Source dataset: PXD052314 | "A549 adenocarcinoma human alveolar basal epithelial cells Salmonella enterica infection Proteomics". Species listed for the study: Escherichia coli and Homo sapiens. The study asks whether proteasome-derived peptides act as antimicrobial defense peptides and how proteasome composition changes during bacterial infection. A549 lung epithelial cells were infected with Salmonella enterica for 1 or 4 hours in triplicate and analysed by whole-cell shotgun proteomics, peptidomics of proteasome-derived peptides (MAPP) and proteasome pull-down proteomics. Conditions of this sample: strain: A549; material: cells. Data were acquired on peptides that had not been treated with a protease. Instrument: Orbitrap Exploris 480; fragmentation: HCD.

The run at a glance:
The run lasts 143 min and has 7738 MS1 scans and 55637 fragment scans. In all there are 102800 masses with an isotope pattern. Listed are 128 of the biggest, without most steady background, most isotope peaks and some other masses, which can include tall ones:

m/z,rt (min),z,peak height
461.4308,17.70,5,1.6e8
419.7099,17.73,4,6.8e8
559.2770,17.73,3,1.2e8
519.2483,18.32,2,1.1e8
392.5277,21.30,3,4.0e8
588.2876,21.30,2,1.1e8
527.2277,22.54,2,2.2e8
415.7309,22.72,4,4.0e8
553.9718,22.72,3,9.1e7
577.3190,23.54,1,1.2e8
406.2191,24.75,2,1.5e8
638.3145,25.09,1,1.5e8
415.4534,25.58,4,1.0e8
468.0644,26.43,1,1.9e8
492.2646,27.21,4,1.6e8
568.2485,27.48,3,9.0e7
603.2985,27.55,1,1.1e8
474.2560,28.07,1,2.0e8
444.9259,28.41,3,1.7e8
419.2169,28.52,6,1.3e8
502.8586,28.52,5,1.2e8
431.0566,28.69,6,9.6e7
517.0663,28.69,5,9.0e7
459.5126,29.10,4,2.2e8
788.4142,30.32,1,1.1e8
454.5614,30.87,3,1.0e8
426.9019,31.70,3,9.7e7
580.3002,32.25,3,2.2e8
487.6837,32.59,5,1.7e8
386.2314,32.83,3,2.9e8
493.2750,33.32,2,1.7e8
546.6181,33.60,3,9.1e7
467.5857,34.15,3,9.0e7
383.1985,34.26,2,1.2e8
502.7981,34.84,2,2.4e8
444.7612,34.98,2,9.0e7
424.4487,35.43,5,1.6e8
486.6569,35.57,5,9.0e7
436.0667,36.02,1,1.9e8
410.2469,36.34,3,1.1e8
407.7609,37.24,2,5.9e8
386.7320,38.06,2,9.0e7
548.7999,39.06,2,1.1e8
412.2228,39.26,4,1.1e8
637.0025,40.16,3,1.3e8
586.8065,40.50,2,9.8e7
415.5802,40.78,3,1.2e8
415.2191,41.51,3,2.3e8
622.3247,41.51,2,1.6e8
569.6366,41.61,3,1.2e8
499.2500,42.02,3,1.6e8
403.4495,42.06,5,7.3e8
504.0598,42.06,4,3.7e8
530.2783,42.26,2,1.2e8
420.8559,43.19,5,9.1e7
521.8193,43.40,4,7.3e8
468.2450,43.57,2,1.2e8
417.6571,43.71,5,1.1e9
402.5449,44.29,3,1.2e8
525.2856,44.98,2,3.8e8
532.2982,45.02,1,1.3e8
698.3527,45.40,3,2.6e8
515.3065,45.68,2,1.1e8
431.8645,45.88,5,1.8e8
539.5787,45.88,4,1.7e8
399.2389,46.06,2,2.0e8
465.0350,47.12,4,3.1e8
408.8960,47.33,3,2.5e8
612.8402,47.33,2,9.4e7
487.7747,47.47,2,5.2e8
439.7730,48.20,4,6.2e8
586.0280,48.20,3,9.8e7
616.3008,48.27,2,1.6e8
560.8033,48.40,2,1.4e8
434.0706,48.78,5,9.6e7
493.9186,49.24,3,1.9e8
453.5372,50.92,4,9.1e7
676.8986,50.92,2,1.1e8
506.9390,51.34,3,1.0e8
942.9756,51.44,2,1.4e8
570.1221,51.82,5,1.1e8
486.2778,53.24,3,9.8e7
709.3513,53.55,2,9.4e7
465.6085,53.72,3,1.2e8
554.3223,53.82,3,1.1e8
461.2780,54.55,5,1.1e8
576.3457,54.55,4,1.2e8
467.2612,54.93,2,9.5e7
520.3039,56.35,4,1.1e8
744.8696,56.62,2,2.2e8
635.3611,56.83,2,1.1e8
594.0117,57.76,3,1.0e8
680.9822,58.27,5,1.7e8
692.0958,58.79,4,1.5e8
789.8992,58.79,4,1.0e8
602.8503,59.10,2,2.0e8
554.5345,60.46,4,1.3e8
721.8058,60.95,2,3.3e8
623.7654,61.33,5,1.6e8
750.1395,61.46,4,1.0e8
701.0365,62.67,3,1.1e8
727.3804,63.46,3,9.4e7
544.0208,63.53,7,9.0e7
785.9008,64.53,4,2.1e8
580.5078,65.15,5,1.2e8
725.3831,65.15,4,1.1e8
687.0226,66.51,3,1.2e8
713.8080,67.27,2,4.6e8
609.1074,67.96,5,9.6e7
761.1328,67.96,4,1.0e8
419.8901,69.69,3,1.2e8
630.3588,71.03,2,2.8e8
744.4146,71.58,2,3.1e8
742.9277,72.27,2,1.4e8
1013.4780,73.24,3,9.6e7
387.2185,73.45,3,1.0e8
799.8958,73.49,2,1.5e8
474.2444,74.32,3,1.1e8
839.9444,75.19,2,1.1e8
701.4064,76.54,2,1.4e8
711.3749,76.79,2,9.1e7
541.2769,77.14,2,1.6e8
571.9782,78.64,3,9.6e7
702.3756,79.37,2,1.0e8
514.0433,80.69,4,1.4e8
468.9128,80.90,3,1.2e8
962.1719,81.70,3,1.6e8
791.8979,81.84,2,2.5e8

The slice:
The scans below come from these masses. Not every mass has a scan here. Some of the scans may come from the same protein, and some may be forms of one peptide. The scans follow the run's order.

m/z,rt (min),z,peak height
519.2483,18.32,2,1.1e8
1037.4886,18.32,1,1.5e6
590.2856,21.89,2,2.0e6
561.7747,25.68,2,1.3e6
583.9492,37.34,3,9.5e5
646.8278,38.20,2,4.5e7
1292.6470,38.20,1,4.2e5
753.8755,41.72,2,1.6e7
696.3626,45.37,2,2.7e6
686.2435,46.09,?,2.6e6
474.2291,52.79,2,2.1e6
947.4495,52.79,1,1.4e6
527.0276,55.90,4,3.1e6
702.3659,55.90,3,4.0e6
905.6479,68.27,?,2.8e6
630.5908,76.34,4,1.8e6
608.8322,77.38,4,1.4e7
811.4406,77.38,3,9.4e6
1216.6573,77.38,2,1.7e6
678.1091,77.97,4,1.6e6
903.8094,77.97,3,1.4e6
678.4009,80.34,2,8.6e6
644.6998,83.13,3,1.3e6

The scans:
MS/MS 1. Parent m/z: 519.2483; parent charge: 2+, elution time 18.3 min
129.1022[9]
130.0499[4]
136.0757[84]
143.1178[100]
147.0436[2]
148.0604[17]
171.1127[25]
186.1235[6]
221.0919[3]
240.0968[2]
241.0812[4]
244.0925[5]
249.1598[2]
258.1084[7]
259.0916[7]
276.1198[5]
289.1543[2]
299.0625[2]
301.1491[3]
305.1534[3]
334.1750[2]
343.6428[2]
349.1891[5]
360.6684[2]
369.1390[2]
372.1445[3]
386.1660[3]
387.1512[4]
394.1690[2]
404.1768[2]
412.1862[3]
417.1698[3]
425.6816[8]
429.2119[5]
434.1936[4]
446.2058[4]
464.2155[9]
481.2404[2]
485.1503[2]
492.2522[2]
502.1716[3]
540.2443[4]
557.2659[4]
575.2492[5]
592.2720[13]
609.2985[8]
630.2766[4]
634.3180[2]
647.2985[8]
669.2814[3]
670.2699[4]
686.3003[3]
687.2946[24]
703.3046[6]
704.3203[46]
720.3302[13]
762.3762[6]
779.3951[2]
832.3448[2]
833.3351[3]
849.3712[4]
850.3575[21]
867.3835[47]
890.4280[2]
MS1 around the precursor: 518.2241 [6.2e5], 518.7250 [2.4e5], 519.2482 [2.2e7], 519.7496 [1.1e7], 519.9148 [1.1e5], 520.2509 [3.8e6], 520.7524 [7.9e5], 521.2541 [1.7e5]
Top candidate: GLYGKDQQE
Confidence: 99%
From: Glutathione S-transferase P (GSTP1, P09211)
Peak identities: 130.0499 is y1-H2O, 136.0757 is imm Y, 143.1178 is a2, 148.0604 is y1, 171.1127 is b2, 186.1235 is internal GK, 221.0919 is internal YG, 244.0925 is internal DQ, 258.1084 is y2-H2O, 259.0916 is y2-NH3, 276.1198 is y2, 301.1491 is internal GKD, 334.1750 is b3, 349.1891 is internal YGK, 386.1660 is y3-H2O, 387.1512 is y3-NH3, 404.1768 is y3, 425.6816 is y7-NH3^2, 429.2119 is internal GKDQ, 434.1936 is y7^2, 464.2155 is internal YGKD, 630.2766 is y5-NH3, 634.3180 is b6, 647.2985 is y5, 687.2946 is y6-NH3, 704.3203 is y6, 762.3762 is b7, 849.3712 is y7-H2O, 850.3575 is y7-NH3, 867.3835 is y7, 890.4280 is b8

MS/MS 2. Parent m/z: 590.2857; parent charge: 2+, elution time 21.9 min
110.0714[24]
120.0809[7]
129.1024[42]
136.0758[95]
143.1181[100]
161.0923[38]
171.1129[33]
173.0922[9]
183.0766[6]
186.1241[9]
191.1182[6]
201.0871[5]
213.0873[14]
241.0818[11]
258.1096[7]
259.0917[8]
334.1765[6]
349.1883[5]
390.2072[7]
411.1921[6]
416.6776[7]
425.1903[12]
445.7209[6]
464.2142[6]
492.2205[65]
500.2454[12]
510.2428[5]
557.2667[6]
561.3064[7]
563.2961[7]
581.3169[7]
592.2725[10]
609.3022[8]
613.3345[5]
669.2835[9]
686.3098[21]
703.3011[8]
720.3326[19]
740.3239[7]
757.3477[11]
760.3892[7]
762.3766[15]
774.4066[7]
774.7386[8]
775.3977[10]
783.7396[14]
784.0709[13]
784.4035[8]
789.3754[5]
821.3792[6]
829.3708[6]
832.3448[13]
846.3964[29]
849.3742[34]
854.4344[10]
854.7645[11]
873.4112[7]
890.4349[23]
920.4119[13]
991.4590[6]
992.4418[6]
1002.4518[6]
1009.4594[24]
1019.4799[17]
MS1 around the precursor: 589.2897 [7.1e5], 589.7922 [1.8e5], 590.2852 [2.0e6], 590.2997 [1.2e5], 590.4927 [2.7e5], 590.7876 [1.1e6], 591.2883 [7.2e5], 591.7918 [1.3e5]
Against scan 1, this peptide measures about 142.07 Da heavier. Recurring here: that scan's b2, b3, b7 and b8. Shifted by that mass: that scan's y5 to 789.3754 (y7 here), y6 to 846.3964 (y8 here), y7 to 1009.4594 (y9 here).
Top candidate: GLYGKDQQEAA
Confidence: 99%
From: Glutathione S-transferase P (GSTP1, P09211)
Peak identities: 136.0758 is imm Y, 143.1181 is a2, 161.0923 is y2, 171.1129 is b2, 173.0922 is internal EA-CO, 183.0766 is internal EA-H2O, 186.1241 is internal GK, 201.0871 is internal EA, 258.1096 is internal QE, 334.1765 is b3, 349.1883 is internal YGK, 445.7209 is b8^2, 464.2142 is internal YGKD, 500.2454 is internal KDQQ, 510.2428 is b9^2, 762.3766 is b7, 789.3754 is y7, 829.3708 is y8-NH3, 846.3964 is y8, 873.4112 is b8-NH3, 890.4349 is b8, 992.4418 is y9-NH3, 1002.4518 is b9-NH3, 1009.4594 is y9, 1019.4799 is b9

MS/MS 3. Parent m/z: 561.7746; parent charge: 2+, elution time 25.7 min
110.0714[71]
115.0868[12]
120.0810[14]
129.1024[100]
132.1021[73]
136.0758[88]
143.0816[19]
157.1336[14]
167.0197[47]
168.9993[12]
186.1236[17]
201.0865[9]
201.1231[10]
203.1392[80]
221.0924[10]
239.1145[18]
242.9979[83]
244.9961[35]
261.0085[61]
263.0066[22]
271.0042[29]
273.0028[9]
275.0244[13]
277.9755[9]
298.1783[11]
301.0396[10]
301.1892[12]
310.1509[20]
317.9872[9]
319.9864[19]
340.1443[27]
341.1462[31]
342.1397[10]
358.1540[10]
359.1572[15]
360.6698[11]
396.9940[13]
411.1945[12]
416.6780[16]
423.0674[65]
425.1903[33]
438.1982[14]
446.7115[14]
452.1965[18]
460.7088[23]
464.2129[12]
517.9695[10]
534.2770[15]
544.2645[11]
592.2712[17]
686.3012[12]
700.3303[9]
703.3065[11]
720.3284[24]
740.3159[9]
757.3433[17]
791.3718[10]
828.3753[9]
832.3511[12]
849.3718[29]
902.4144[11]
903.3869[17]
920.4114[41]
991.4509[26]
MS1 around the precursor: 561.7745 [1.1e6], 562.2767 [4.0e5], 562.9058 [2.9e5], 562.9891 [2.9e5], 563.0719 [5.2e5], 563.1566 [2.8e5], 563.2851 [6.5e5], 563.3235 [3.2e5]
Top candidate: YGKDQQEAAL
Confidence: 99%
From: Glutathione S-transferase P (GSTP1, P09211)
Peak identities: 132.1021 is y1, 136.0758 is imm Y, 203.1392 is y2, 221.0924 is b2, 360.6698 is b6^2, 416.6780 is b7-NH3^2, 425.1903 is b7^2, 452.1965 is b8-NH3^2, 460.7088 is b8^2, 464.2129 is b4, 592.2712 is b5, 703.3065 is b6-NH3, 720.3284 is b6, 757.3433 is y7-NH3, 832.3511 is b7-NH3, 849.3718 is b7, 903.3869 is b8-NH3, 920.4114 is b8, 991.4509 is b9

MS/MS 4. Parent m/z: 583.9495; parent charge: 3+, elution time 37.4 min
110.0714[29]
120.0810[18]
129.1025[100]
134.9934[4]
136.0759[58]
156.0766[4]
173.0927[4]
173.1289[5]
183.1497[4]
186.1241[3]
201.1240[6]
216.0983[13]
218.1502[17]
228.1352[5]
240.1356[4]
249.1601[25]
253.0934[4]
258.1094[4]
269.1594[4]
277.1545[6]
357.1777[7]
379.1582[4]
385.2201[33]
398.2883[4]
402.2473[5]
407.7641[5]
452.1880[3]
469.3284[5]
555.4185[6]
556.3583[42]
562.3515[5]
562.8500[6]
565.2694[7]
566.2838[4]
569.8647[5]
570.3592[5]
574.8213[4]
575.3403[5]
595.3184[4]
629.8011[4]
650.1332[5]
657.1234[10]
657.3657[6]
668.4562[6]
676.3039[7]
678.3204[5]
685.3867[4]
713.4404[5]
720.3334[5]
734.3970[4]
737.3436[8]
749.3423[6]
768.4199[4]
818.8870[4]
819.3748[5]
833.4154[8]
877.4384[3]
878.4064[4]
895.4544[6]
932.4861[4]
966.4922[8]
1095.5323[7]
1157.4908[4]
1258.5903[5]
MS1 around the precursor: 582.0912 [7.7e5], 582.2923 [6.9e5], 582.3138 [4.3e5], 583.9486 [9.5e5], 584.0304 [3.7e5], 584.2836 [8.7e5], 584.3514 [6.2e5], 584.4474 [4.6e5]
Top candidate: IYTNYEAGKDDYVKA
Confidence: 99%
From: Glutathione S-transferase P (GSTP1, P09211)
Peak identities: 136.0759 is imm Y, 201.1240 is y2-NH3, 218.1502 is y2, 249.1601 is a2, 258.1094 is internal EAG, 277.1545 is b2, 629.8011 is y11^2, 737.3436 is y13^2, 818.8870 is y14^2, 877.4384 is y8-H2O, 895.4544 is y8, 966.4922 is y9, 1095.5323 is y10, 1258.5903 is y11

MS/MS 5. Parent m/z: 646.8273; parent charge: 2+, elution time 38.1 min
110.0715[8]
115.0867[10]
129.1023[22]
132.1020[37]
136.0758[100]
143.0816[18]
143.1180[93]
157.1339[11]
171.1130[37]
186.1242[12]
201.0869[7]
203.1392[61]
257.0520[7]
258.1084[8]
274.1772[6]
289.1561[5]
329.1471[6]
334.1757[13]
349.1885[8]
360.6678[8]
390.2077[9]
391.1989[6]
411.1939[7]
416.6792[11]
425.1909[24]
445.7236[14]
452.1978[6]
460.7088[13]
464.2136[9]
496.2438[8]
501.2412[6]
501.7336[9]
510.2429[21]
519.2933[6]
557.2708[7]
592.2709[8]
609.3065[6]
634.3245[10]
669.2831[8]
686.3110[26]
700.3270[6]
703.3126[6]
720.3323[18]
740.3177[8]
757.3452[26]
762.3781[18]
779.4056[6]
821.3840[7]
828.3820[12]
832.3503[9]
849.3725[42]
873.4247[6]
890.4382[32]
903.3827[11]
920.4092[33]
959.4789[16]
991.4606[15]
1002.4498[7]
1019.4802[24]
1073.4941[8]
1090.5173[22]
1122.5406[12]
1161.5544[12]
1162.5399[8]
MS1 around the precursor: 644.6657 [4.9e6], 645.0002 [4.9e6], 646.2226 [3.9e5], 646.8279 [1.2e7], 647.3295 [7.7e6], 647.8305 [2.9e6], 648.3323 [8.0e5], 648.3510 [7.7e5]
Compared with scan 2, this peptide measures about 113.08 Da heavier. Recurring here: that scan's b2, b3, b7, b8, b8^2, b9 and b9^2. Moved by the same mass: that scan's y2 to 274.1772 (y3 here), y8 to 959.4789 (y9 here), y9 to 1122.5406 (y10 here).
Top candidate: GLYGKDQQEAAL
Confidence: 99%
From: Glutathione S-transferase P (GSTP1, P09211)
Peak identities: 115.0867 is internal AA-CO, 132.1020 is y1, 136.0758 is imm Y, 143.0816 is internal AA, 143.1180 is a2, 171.1130 is b2, 186.1242 is internal GK, 201.0869 is internal EA, 203.1392 is y2, 258.1084 is internal QE, 274.1772 is y3, 329.1471 is internal QEA, 334.1757 is b3, 349.1885 is internal YGK, 391.1989 is b4, 445.7236 is b8^2, 464.2136 is internal YGKD, 501.2412 is b9-H2O^2, 501.7336 is b9-NH3^2, 510.2429 is b9^2, 519.2933 is b5, 609.3065 is y11-H2O^2, 634.3245 is b6, 762.3781 is b7, 890.4382 is b8, 959.4789 is y9, 1002.4498 is b9-NH3, 1019.4802 is b9, 1073.4941 is b10-NH3, 1090.5173 is b10, 1122.5406 is y10, 1161.5544 is b11

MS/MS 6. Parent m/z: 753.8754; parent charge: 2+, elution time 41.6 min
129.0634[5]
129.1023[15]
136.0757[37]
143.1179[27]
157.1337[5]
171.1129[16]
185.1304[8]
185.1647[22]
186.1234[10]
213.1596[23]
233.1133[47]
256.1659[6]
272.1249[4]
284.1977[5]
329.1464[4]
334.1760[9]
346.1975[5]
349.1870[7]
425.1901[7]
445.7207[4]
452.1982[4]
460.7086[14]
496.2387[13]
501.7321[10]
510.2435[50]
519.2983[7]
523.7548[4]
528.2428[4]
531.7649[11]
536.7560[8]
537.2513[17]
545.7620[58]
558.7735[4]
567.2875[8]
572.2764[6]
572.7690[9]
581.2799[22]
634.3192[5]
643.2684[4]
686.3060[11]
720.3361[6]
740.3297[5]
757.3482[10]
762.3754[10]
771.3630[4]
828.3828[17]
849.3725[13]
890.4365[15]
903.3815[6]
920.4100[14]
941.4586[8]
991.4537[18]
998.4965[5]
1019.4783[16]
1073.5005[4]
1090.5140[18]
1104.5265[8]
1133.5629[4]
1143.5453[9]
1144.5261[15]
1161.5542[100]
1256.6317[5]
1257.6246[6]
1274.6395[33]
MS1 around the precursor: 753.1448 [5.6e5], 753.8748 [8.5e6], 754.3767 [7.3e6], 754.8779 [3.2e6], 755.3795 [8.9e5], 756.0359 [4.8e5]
Relative to scan 5, the neutral mass is about 214.10 Da heavier. Shared peaks include scan 5's b6, b7, b8, b8^2, b9, b9^2, b10 and b11. Shifted by that mass: that scan's y1 to 346.1975 (y3 here).
Top candidate: GLYGKDQQEAALVD
Confidence: 99%
From: Glutathione S-transferase P (GSTP1, P09211)
Peak identities: 136.0757 is imm Y, 143.1179 is a2, 157.1337 is internal AL-CO, 171.1129 is b2, 185.1304 is internal AL, 185.1647 is internal LV-CO, 186.1234 is internal GK, 213.1596 is internal LV, 233.1133 is y2, 256.1659 is internal AAL, 272.1249 is internal EAA, 284.1977 is internal ALV, 329.1464 is internal QEA, 334.1760 is b3, 346.1975 is y3, 349.1870 is internal YGK, 445.7207 is b8^2, 501.7321 is b9-NH3^2, 510.2435 is b9^2, 536.7560 is b10-H2O^2, 537.2513 is b10-NH3^2, 545.7620 is b10^2, 572.2764 is b11-H2O^2, 572.7690 is b11-NH3^2, 581.2799 is b11^2, 634.3192 is b6, 762.3754 is b7, 890.4365 is b8, 1019.4783 is b9, 1090.5140 is b10, 1133.5629 is a11, 1143.5453 is b11-H2O, 1144.5261 is b11-NH3, 1161.5542 is b11, 1256.6317 is b12-H2O, 1257.6246 is b12-H2O M+1, 1274.6395 is b12

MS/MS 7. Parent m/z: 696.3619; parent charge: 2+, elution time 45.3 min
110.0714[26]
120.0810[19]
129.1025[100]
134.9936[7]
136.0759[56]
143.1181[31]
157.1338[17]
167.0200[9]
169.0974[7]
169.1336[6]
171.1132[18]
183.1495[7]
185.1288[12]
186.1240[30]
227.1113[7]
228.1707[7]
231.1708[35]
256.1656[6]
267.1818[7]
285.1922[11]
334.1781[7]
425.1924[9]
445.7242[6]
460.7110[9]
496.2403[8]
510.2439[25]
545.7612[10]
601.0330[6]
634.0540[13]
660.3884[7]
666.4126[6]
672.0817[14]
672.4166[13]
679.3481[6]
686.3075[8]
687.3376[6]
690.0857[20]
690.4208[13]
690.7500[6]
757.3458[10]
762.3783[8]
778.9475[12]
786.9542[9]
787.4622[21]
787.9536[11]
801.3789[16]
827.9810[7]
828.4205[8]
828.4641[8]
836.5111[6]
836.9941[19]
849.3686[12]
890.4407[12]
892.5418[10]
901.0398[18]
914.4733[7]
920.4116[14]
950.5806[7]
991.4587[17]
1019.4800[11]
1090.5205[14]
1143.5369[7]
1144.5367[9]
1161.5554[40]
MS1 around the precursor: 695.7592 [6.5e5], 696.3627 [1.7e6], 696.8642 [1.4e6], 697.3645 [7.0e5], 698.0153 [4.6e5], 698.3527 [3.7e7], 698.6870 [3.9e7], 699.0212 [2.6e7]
Against scan 5, this peptide measures about 99.07 Da heavier. Recurring here: that scan's b3, b7, b8, b8^2, b9, b9^2, b10 and b11. Moved by the same mass: scan 5's y1 to 231.1708 (y2 here).
Top candidate: GLYGKDQQEAALV
Confidence: 99%
From: Glutathione S-transferase P (GSTP1, P09211)
Peak identities: 136.0759 is imm Y, 143.1181 is a2, 171.1132 is b2, 231.1708 is y2, 256.1656 is internal AAL, 334.1781 is b3, 445.7242 is b8^2, 510.2439 is b9^2, 545.7612 is b10^2, 762.3783 is b7, 890.4407 is b8, 1019.4800 is b9, 1090.5205 is b10, 1143.5369 is b11-H2O, 1144.5367 is b11-NH3, 1161.5554 is b11

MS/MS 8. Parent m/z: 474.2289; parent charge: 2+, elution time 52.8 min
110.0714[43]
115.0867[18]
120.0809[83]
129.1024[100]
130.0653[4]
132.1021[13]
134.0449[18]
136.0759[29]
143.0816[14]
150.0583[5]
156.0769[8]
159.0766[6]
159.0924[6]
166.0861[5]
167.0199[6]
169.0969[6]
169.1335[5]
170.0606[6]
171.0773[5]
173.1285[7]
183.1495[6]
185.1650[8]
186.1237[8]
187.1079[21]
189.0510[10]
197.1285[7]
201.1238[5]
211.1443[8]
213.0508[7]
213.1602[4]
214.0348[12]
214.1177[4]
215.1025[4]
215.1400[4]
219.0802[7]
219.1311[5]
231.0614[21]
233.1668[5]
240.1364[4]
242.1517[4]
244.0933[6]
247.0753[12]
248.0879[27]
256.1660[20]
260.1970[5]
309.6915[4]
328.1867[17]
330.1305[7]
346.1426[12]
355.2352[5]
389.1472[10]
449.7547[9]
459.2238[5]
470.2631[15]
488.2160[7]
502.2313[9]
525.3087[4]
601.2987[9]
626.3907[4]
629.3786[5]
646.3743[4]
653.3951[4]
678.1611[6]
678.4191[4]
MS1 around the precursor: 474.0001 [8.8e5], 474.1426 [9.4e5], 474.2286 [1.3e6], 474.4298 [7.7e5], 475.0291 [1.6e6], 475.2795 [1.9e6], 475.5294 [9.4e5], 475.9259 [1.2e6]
Top candidate: AALVDMVND
Confidence: 99%
From: Glutathione S-transferase P (GSTP1, P09211)
Peak identities: 115.0867 is a2, 134.0449 is y1, 143.0816 is b2, 231.0614 is y2-NH3, 248.0879 is y2, 256.1660 is b3, 328.1867 is internal LVD, 330.1305 is y3-NH3, 346.1426 is internal VDM, 355.2352 is b4, 459.2238 is internal LVDM, 470.2631 is b5, 601.2987 is b6

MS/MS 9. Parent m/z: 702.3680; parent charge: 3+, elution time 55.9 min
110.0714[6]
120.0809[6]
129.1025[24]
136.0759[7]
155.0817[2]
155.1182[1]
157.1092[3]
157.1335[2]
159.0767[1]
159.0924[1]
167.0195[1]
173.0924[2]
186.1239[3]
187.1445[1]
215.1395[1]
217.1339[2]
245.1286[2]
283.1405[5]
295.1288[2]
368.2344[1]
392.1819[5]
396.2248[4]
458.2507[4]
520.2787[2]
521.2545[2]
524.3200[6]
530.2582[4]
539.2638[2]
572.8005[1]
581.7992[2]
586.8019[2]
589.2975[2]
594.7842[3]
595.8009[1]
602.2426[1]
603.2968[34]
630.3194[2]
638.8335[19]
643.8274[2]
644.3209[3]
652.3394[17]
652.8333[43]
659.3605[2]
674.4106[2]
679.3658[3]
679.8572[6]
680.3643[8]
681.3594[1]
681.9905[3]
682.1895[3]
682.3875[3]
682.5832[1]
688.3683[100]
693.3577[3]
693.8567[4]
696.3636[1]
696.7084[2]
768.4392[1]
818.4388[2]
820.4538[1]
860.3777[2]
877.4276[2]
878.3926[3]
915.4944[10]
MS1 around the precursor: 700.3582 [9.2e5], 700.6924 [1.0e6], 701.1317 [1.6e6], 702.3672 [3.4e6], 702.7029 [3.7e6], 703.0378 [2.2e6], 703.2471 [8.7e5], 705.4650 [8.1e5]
Top candidate: EAGKDDYVKALPGQLKPFE
Confidence: 90%
From: Glutathione S-transferase P (GSTP1, P09211)
Peak identities: 120.0809 is imm F, 136.0759 is imm Y, 173.0924 is a2, 295.1288 is y2, 392.1819 is y3, 458.2507 is y8^2, 520.2787 is y4, 530.2582 is b10-H2O^2, 539.2638 is b10^2, 586.8019 is b11-H2O^2, 595.8009 is b11^2, 696.3636 is parent-H2O^3, 818.4388 is y7, 860.3777 is b8-H2O, 878.3926 is b8, 915.4944 is y8

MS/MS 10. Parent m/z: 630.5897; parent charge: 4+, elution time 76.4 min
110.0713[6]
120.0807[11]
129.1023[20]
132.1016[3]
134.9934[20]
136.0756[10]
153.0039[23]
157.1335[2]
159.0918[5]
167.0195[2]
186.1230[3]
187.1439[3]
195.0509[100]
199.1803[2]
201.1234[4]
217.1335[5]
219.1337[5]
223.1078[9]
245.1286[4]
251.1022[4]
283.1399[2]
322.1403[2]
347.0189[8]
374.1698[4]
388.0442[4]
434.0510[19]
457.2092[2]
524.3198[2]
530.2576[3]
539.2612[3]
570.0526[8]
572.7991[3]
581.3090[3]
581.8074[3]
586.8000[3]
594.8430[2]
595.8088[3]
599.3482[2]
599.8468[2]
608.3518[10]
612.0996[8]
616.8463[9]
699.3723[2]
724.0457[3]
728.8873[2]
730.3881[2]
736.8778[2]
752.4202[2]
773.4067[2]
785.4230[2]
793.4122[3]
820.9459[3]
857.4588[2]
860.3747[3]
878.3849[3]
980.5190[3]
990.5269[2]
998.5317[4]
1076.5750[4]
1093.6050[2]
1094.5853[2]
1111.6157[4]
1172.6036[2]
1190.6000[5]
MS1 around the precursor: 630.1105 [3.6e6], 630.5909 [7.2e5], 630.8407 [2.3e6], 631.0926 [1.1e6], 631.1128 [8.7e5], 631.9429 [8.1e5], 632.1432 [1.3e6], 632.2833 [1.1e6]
Against scan 9, this peptide measures about 414.25 Da heavier. Recurring here: that scan's b8, b10^2 and b11^2.
Top candidate: EAGKDDYVKALPGQLKPFETLLS
Confidence: 90%
From: Glutathione S-transferase P (GSTP1, P09211)
Peak identities: 120.0807 is imm F, 136.0756 is imm Y, 201.1234 is y2-H2O, 219.1337 is y2, 530.2576 is b10-H2O^2, 539.2612 is b10^2, 586.8000 is b11-H2O^2, 595.8088 is b11^2, 616.8463 is y11^2, 736.8778 is b14^2, 793.4122 is b15^2, 857.4588 is b16^2, 860.3747 is b8-H2O, 878.3849 is b8, 1172.6036 is b11-H2O, 1190.6000 is b11

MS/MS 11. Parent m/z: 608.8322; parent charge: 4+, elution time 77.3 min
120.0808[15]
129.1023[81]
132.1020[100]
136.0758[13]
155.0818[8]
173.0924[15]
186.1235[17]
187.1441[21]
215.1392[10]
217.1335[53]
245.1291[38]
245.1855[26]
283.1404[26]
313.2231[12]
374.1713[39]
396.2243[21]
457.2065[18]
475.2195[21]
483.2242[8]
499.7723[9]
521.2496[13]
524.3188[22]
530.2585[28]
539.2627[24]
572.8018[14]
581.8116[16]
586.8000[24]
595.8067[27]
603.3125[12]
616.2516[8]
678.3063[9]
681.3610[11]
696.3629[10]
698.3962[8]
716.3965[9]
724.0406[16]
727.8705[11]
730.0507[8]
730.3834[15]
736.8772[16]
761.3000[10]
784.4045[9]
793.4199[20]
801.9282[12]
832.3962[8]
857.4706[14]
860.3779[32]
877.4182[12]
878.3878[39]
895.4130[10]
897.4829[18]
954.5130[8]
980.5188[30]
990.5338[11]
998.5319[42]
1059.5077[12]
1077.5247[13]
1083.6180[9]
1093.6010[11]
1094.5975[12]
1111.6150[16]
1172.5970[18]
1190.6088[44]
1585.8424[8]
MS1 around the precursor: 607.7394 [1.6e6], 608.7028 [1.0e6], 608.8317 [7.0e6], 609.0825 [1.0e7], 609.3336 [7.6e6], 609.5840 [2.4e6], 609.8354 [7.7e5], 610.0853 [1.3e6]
Relative to scan 10, the neutral mass is about 87.03 Da lighter. The peaks in common include scan 10's b8, b10^2, b11, b11^2, b14^2, b15^2 and b16^2. Shifted by that mass: scan 10's y2 to 132.1020 (y1 here).
Top candidate: EAGKDDYVKALPGQLKPFETLL
Confidence: 90%
From: Glutathione S-transferase P (GSTP1, P09211)
Peak identities: 120.0808 is imm F, 132.1020 is y1, 136.0758 is imm Y, 155.0818 is internal PG, 173.0924 is a2, 186.1235 is internal GK, 187.1441 is internal TL-CO, 215.1392 is internal TL, 217.1335 is internal PF-CO, 245.1291 is internal PF, 245.1855 is y2, 283.1404 is internal PGQ, 313.2231 is internal KAL, 374.1713 is internal PFE, 396.2243 is internal LPGQ, 475.2195 is internal PFET, 483.2242 is b5-H2O, 524.3188 is internal PGQLK, 530.2585 is b10-H2O^2, 539.2627 is b10^2, 586.8000 is b11-H2O^2, 595.8067 is b11^2, 616.2516 is b6, 696.3629 is b19^3, 727.8705 is b14-H2O^2, 730.0507 is b20^3, 730.3834 is b20^3 M+1, 736.8772 is b14^2, 761.3000 is b7-H2O, 784.4045 is b15-H2O^2, 793.4199 is b15^2, 857.4706 is b16^2, 860.3779 is b8-H2O, 878.3878 is b8, 897.4829 is b17-NH3^2, 1059.5077 is b10-H2O, 1077.5247 is b10, 1172.5970 is b11-H2O, 1190.6088 is b11, 1585.8424 is b15

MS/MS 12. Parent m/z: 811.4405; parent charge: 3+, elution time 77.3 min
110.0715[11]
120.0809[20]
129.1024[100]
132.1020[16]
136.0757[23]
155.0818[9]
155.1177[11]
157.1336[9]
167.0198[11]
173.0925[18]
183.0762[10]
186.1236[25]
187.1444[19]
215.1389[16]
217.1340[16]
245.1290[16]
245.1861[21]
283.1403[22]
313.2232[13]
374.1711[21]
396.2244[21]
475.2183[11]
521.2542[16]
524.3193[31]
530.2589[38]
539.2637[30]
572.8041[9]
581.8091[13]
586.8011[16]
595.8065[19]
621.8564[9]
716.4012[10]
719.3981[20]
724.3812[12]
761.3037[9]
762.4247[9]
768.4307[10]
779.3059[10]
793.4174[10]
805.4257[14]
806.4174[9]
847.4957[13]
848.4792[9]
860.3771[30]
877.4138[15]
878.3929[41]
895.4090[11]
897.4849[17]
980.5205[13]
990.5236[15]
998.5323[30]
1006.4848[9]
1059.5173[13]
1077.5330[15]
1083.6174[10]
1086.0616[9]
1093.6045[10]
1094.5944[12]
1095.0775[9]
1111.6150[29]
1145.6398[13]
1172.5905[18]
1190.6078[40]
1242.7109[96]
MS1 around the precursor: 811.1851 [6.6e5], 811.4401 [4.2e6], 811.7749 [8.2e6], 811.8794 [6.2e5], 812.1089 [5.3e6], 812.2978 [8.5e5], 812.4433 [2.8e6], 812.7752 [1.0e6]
Same neutral mass as scan 11, at another charge and at about the same time. Recurring here: scan 11's b8, b10, b10^2, b11, b11^2, b15^2, y1 and y2.
Top candidate: EAGKDDYVKALPGQLKPFETLL
Confidence: 90%
From: Glutathione S-transferase P (GSTP1, P09211)
Peak identities: 120.0809 is imm F, 132.1020 is y1, 136.0757 is imm Y, 155.0818 is internal PG, 173.0925 is a2, 183.0762 is b2-H2O, 186.1236 is internal GK, 187.1444 is internal TL-CO, 215.1389 is internal TL, 217.1340 is internal PF-CO, 245.1290 is internal PF, 245.1861 is y2, 283.1403 is internal PGQ, 313.2232 is internal KAL, 374.1711 is internal PFE, 396.2244 is internal LPGQ, 475.2183 is internal PFET, 524.3193 is internal PGQLK, 530.2589 is b10-H2O^2, 539.2637 is b10^2, 586.8011 is b11-H2O^2, 595.8065 is b11^2, 621.8564 is y11^2, 719.3981 is y6, 761.3037 is b7-H2O, 768.4307 is y21^3, 793.4174 is b15^2, 847.4957 is y7, 860.3771 is b8-H2O, 878.3929 is b8, 897.4849 is b17-NH3^2, 1006.4848 is b9, 1059.5173 is b10-H2O, 1077.5330 is b10, 1086.0616 is b20-NH3^2, 1172.5905 is b11-H2O, 1190.6078 is b11, 1242.7109 is y11

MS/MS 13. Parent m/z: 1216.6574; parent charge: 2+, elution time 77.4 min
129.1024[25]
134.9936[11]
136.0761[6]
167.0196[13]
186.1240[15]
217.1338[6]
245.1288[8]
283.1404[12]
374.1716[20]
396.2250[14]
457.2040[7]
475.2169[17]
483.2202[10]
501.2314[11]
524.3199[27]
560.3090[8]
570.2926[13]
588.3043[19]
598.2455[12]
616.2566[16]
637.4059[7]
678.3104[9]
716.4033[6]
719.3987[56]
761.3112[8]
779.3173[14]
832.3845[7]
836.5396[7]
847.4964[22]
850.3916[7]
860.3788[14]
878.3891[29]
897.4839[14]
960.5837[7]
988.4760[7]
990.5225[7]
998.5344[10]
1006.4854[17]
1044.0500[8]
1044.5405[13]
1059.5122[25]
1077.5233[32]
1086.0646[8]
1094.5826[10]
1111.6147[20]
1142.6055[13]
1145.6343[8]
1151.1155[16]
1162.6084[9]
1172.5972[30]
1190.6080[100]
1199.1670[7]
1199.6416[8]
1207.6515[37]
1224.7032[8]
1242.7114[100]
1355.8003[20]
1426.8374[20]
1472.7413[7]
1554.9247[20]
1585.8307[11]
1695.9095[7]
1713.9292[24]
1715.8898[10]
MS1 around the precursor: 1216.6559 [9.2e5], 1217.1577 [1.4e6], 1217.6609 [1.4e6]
Same neutral mass as scan 11, at another charge and at about the same time. Recurring here: scan 11's b6, b8, b10, b11 and b15.
Top candidate: EAGKDDYVKALPGQLKPFETLL
Confidence: 99%
From: Glutathione S-transferase P (GSTP1, P09211)
Peak identities: 136.0761 is imm Y, 186.1240 is internal GK, 217.1338 is internal PF-CO, 245.1288 is internal PF, 283.1404 is internal PGQ, 374.1716 is internal PFE, 396.2250 is internal LPGQ, 475.2169 is internal PFET, 483.2202 is b5-H2O, 501.2314 is b5, 524.3199 is internal PGQLK, 588.3043 is internal PFETL, 598.2455 is b6-H2O, 616.2566 is b6, 719.3987 is y6, 761.3112 is b7-H2O, 779.3173 is b7, 847.4964 is y7, 850.3916 is a8, 860.3788 is b8-H2O, 878.3891 is b8, 897.4839 is b17-NH3^2, 960.5837 is y8, 988.4760 is b9-H2O, 1006.4854 is b9, 1044.0500 is b19^2, 1059.5122 is b10-H2O, 1077.5233 is b10, 1086.0646 is b20-NH3^2, 1094.5826 is b20^2, 1142.6055 is b21-NH3^2, 1151.1155 is b21^2, 1162.6084 is a11, 1172.5972 is b11-H2O, 1190.6080 is b11, 1207.6515 is parent-H2O^2, 1224.7032 is y11-H2O, 1242.7114 is y11, 1355.8003 is y12, 1426.8374 is y13, 1472.7413 is b14, 1554.9247 is y14, 1585.8307 is b15, 1695.9095 is b16-H2O, 1713.9292 is b16

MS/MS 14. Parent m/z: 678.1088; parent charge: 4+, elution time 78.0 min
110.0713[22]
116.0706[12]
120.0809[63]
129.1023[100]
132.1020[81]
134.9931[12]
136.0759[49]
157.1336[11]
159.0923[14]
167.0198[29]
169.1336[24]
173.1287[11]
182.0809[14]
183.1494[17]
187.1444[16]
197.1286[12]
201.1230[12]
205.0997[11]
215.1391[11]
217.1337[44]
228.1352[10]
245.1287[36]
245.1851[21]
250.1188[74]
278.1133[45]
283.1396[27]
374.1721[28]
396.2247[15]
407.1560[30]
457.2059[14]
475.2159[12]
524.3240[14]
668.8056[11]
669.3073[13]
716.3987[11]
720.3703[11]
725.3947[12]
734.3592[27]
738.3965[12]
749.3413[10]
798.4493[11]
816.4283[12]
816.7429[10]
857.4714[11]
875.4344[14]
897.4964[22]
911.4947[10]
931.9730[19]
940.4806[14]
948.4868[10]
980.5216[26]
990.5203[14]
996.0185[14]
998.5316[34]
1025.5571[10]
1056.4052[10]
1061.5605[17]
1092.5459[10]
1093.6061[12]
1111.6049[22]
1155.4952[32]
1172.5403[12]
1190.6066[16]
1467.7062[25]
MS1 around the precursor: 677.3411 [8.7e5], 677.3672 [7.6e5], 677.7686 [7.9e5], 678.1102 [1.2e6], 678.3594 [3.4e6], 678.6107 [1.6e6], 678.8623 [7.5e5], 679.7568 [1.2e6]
Against scan 11, this peptide measures about 277.11 Da heavier. The peaks in common include that scan's y1 and y2. Moved by the same mass, divided by the ion's charge: scan 11's b8 to 1155.4952 (b10 here), b11 to 1467.7062 (b13 here), b11^2 to 734.3592 (b13^2 here), b14^2 to 875.4344 (b16^2 here), b15^2 to 931.9730 (b17^2 here).
Top candidate: NYEAGKDDYVKALPGQLKPFETLL
Confidence: 90%
From: Glutathione S-transferase P (GSTP1, P09211)
Peak identities: 120.0809 is imm F, 132.1020 is y1, 136.0759 is imm Y, 245.1851 is y2, 250.1188 is a2, 278.1133 is b2, 283.1396 is internal PGQ, 374.1721 is internal PFE, 396.2247 is internal LPGQ, 407.1560 is b3, 475.2159 is internal PFET, 668.8056 is b12-H2O^2, 669.3073 is b12-NH3^2, 734.3592 is b13^2, 875.4344 is b16^2, 931.9730 is b17^2, 996.0185 is b18^2, 1155.4952 is b10, 1467.7062 is b13

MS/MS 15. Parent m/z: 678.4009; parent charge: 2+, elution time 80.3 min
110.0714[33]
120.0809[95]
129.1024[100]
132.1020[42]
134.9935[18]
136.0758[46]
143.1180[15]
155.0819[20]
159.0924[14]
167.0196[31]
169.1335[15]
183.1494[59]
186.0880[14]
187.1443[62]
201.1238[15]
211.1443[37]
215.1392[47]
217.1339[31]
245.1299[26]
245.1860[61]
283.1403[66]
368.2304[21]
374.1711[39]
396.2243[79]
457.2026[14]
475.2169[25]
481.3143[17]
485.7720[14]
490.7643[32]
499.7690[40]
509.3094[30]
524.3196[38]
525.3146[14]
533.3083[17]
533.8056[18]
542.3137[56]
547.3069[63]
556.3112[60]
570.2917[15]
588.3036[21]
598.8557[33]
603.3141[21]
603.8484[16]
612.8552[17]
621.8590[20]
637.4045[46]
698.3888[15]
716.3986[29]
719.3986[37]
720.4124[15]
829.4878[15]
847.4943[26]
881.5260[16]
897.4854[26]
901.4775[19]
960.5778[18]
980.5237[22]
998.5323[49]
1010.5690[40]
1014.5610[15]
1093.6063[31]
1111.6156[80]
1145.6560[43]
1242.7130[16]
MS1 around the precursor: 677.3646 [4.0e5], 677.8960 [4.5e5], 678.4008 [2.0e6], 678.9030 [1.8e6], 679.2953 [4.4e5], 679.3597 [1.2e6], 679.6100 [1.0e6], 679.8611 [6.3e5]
Compared with scan 12, this peptide measures about 1076.51 Da lighter. Shared peaks include that scan's y1, y2, y6, y7, y11 and y11^2.
Top candidate: LPGQLKPFETLL
Confidence: 99%
From: Glutathione S-transferase P (GSTP1, P09211)
Peak identities: 120.0809 is imm F, 132.1020 is y1, 155.0819 is internal PG, 183.1494 is a2, 186.0880 is internal GQ, 187.1443 is internal TL-CO, 211.1443 is b2, 215.1392 is internal TL, 217.1339 is internal PF-CO, 245.1299 is internal PF, 245.1860 is y2, 283.1403 is internal PGQ, 368.2304 is a4, 374.1711 is internal PFE, 396.2243 is b4, 475.2169 is internal PFET, 481.3143 is a5, 509.3094 is b5, 524.3196 is internal PGQLK, 547.3069 is b10-H2O^2, 556.3112 is b10^2, 588.3036 is internal PFETL, 603.8484 is b11-H2O^2, 612.8552 is b11^2, 621.8590 is y11^2, 637.4045 is b6, 719.3986 is y6, 829.4878 is y7-H2O, 847.4943 is y7, 881.5260 is b8, 960.5778 is y8, 1010.5690 is b9, 1093.6063 is b10-H2O, 1111.6156 is b10, 1145.6560 is y10, 1242.7130 is y11

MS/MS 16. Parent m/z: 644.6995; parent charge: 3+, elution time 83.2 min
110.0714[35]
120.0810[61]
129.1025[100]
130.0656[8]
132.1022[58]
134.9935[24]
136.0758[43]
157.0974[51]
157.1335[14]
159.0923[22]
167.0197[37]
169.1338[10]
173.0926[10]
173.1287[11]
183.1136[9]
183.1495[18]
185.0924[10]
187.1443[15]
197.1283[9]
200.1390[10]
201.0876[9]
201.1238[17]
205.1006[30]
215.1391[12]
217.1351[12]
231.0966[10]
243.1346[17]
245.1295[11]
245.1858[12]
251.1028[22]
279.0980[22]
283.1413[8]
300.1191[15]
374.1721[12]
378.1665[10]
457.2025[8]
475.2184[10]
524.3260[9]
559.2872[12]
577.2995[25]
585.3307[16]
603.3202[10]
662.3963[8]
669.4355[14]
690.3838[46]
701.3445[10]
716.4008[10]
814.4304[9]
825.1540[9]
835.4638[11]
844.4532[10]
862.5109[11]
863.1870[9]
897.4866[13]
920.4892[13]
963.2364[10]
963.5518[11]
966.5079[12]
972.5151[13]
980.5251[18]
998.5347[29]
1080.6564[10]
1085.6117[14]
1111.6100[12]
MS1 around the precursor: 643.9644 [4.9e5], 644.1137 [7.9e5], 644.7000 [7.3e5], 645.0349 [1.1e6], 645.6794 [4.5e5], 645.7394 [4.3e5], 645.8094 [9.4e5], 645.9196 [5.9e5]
Relative to scan 12, this peptide measures about 500.22 Da lighter. The peaks in common include that scan's y1 and y2. Shifted by that mass: that scan's b8 to 378.1665 (b3 here), b10 to 577.2995 (b5 here), b11 to 690.3838 (b6 here).
Top candidate: DYVKALPGQLKPFETLL
Confidence: 99%
From: Glutathione S-transferase P (GSTP1, P09211)
Peak identities: 120.0810 is imm F, 132.1022 is y1, 136.0758 is imm Y, 245.1858 is y2, 251.1028 is a2, 279.0980 is b2, 283.1413 is internal PGQ, 374.1721 is internal PFE, 378.1665 is b3, 475.2184 is internal PFET, 559.2872 is b5-H2O, 577.2995 is b5, 690.3838 is b6, 844.4532 is b8, 972.5151 is b9

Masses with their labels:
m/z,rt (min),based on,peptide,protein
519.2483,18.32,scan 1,GLYGKDQQE,GSTP1
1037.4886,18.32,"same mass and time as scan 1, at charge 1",GLYGKDQQE,GSTP1
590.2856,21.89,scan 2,GLYGKDQQEAA,GSTP1
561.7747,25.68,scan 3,YGKDQQEAAL,GSTP1
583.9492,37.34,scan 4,IYTNYEAGKDDYVKA,GSTP1
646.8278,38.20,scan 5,GLYGKDQQEAAL,GSTP1
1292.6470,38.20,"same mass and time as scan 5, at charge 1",GLYGKDQQEAAL,GSTP1
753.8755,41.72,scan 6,GLYGKDQQEAALVD,GSTP1
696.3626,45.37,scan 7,GLYGKDQQEAALV,GSTP1
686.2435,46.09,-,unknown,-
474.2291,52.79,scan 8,AALVDMVND,GSTP1
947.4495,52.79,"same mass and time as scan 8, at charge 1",AALVDMVND,GSTP1
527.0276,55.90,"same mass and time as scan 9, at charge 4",EAGKDDYVKALPGQLKPFE,GSTP1
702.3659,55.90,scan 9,EAGKDDYVKALPGQLKPFE,GSTP1
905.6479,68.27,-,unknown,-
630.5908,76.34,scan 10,EAGKDDYVKALPGQLKPFETLLS,GSTP1
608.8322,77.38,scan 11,EAGKDDYVKALPGQLKPFETLL,GSTP1
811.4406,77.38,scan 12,EAGKDDYVKALPGQLKPFETLL,GSTP1
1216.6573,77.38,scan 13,EAGKDDYVKALPGQLKPFETLL,GSTP1
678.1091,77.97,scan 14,NYEAGKDDYVKALPGQLKPFETLL,GSTP1
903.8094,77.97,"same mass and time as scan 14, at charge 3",NYEAGKDDYVKALPGQLKPFETLL,GSTP1
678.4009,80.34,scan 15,LPGQLKPFETLL,GSTP1
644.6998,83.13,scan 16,DYVKALPGQLKPFETLL,GSTP1

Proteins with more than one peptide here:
- Scans 1, 2, 3, 4, 5, 6, 7, 8, 9, 10, 11, 12, 13, 14, 15 and 16: 14 peptides of Glutathione S-transferase P (GSTP1, P09211). These scans cover residues 78-95 and 108-135 of its 210 residues.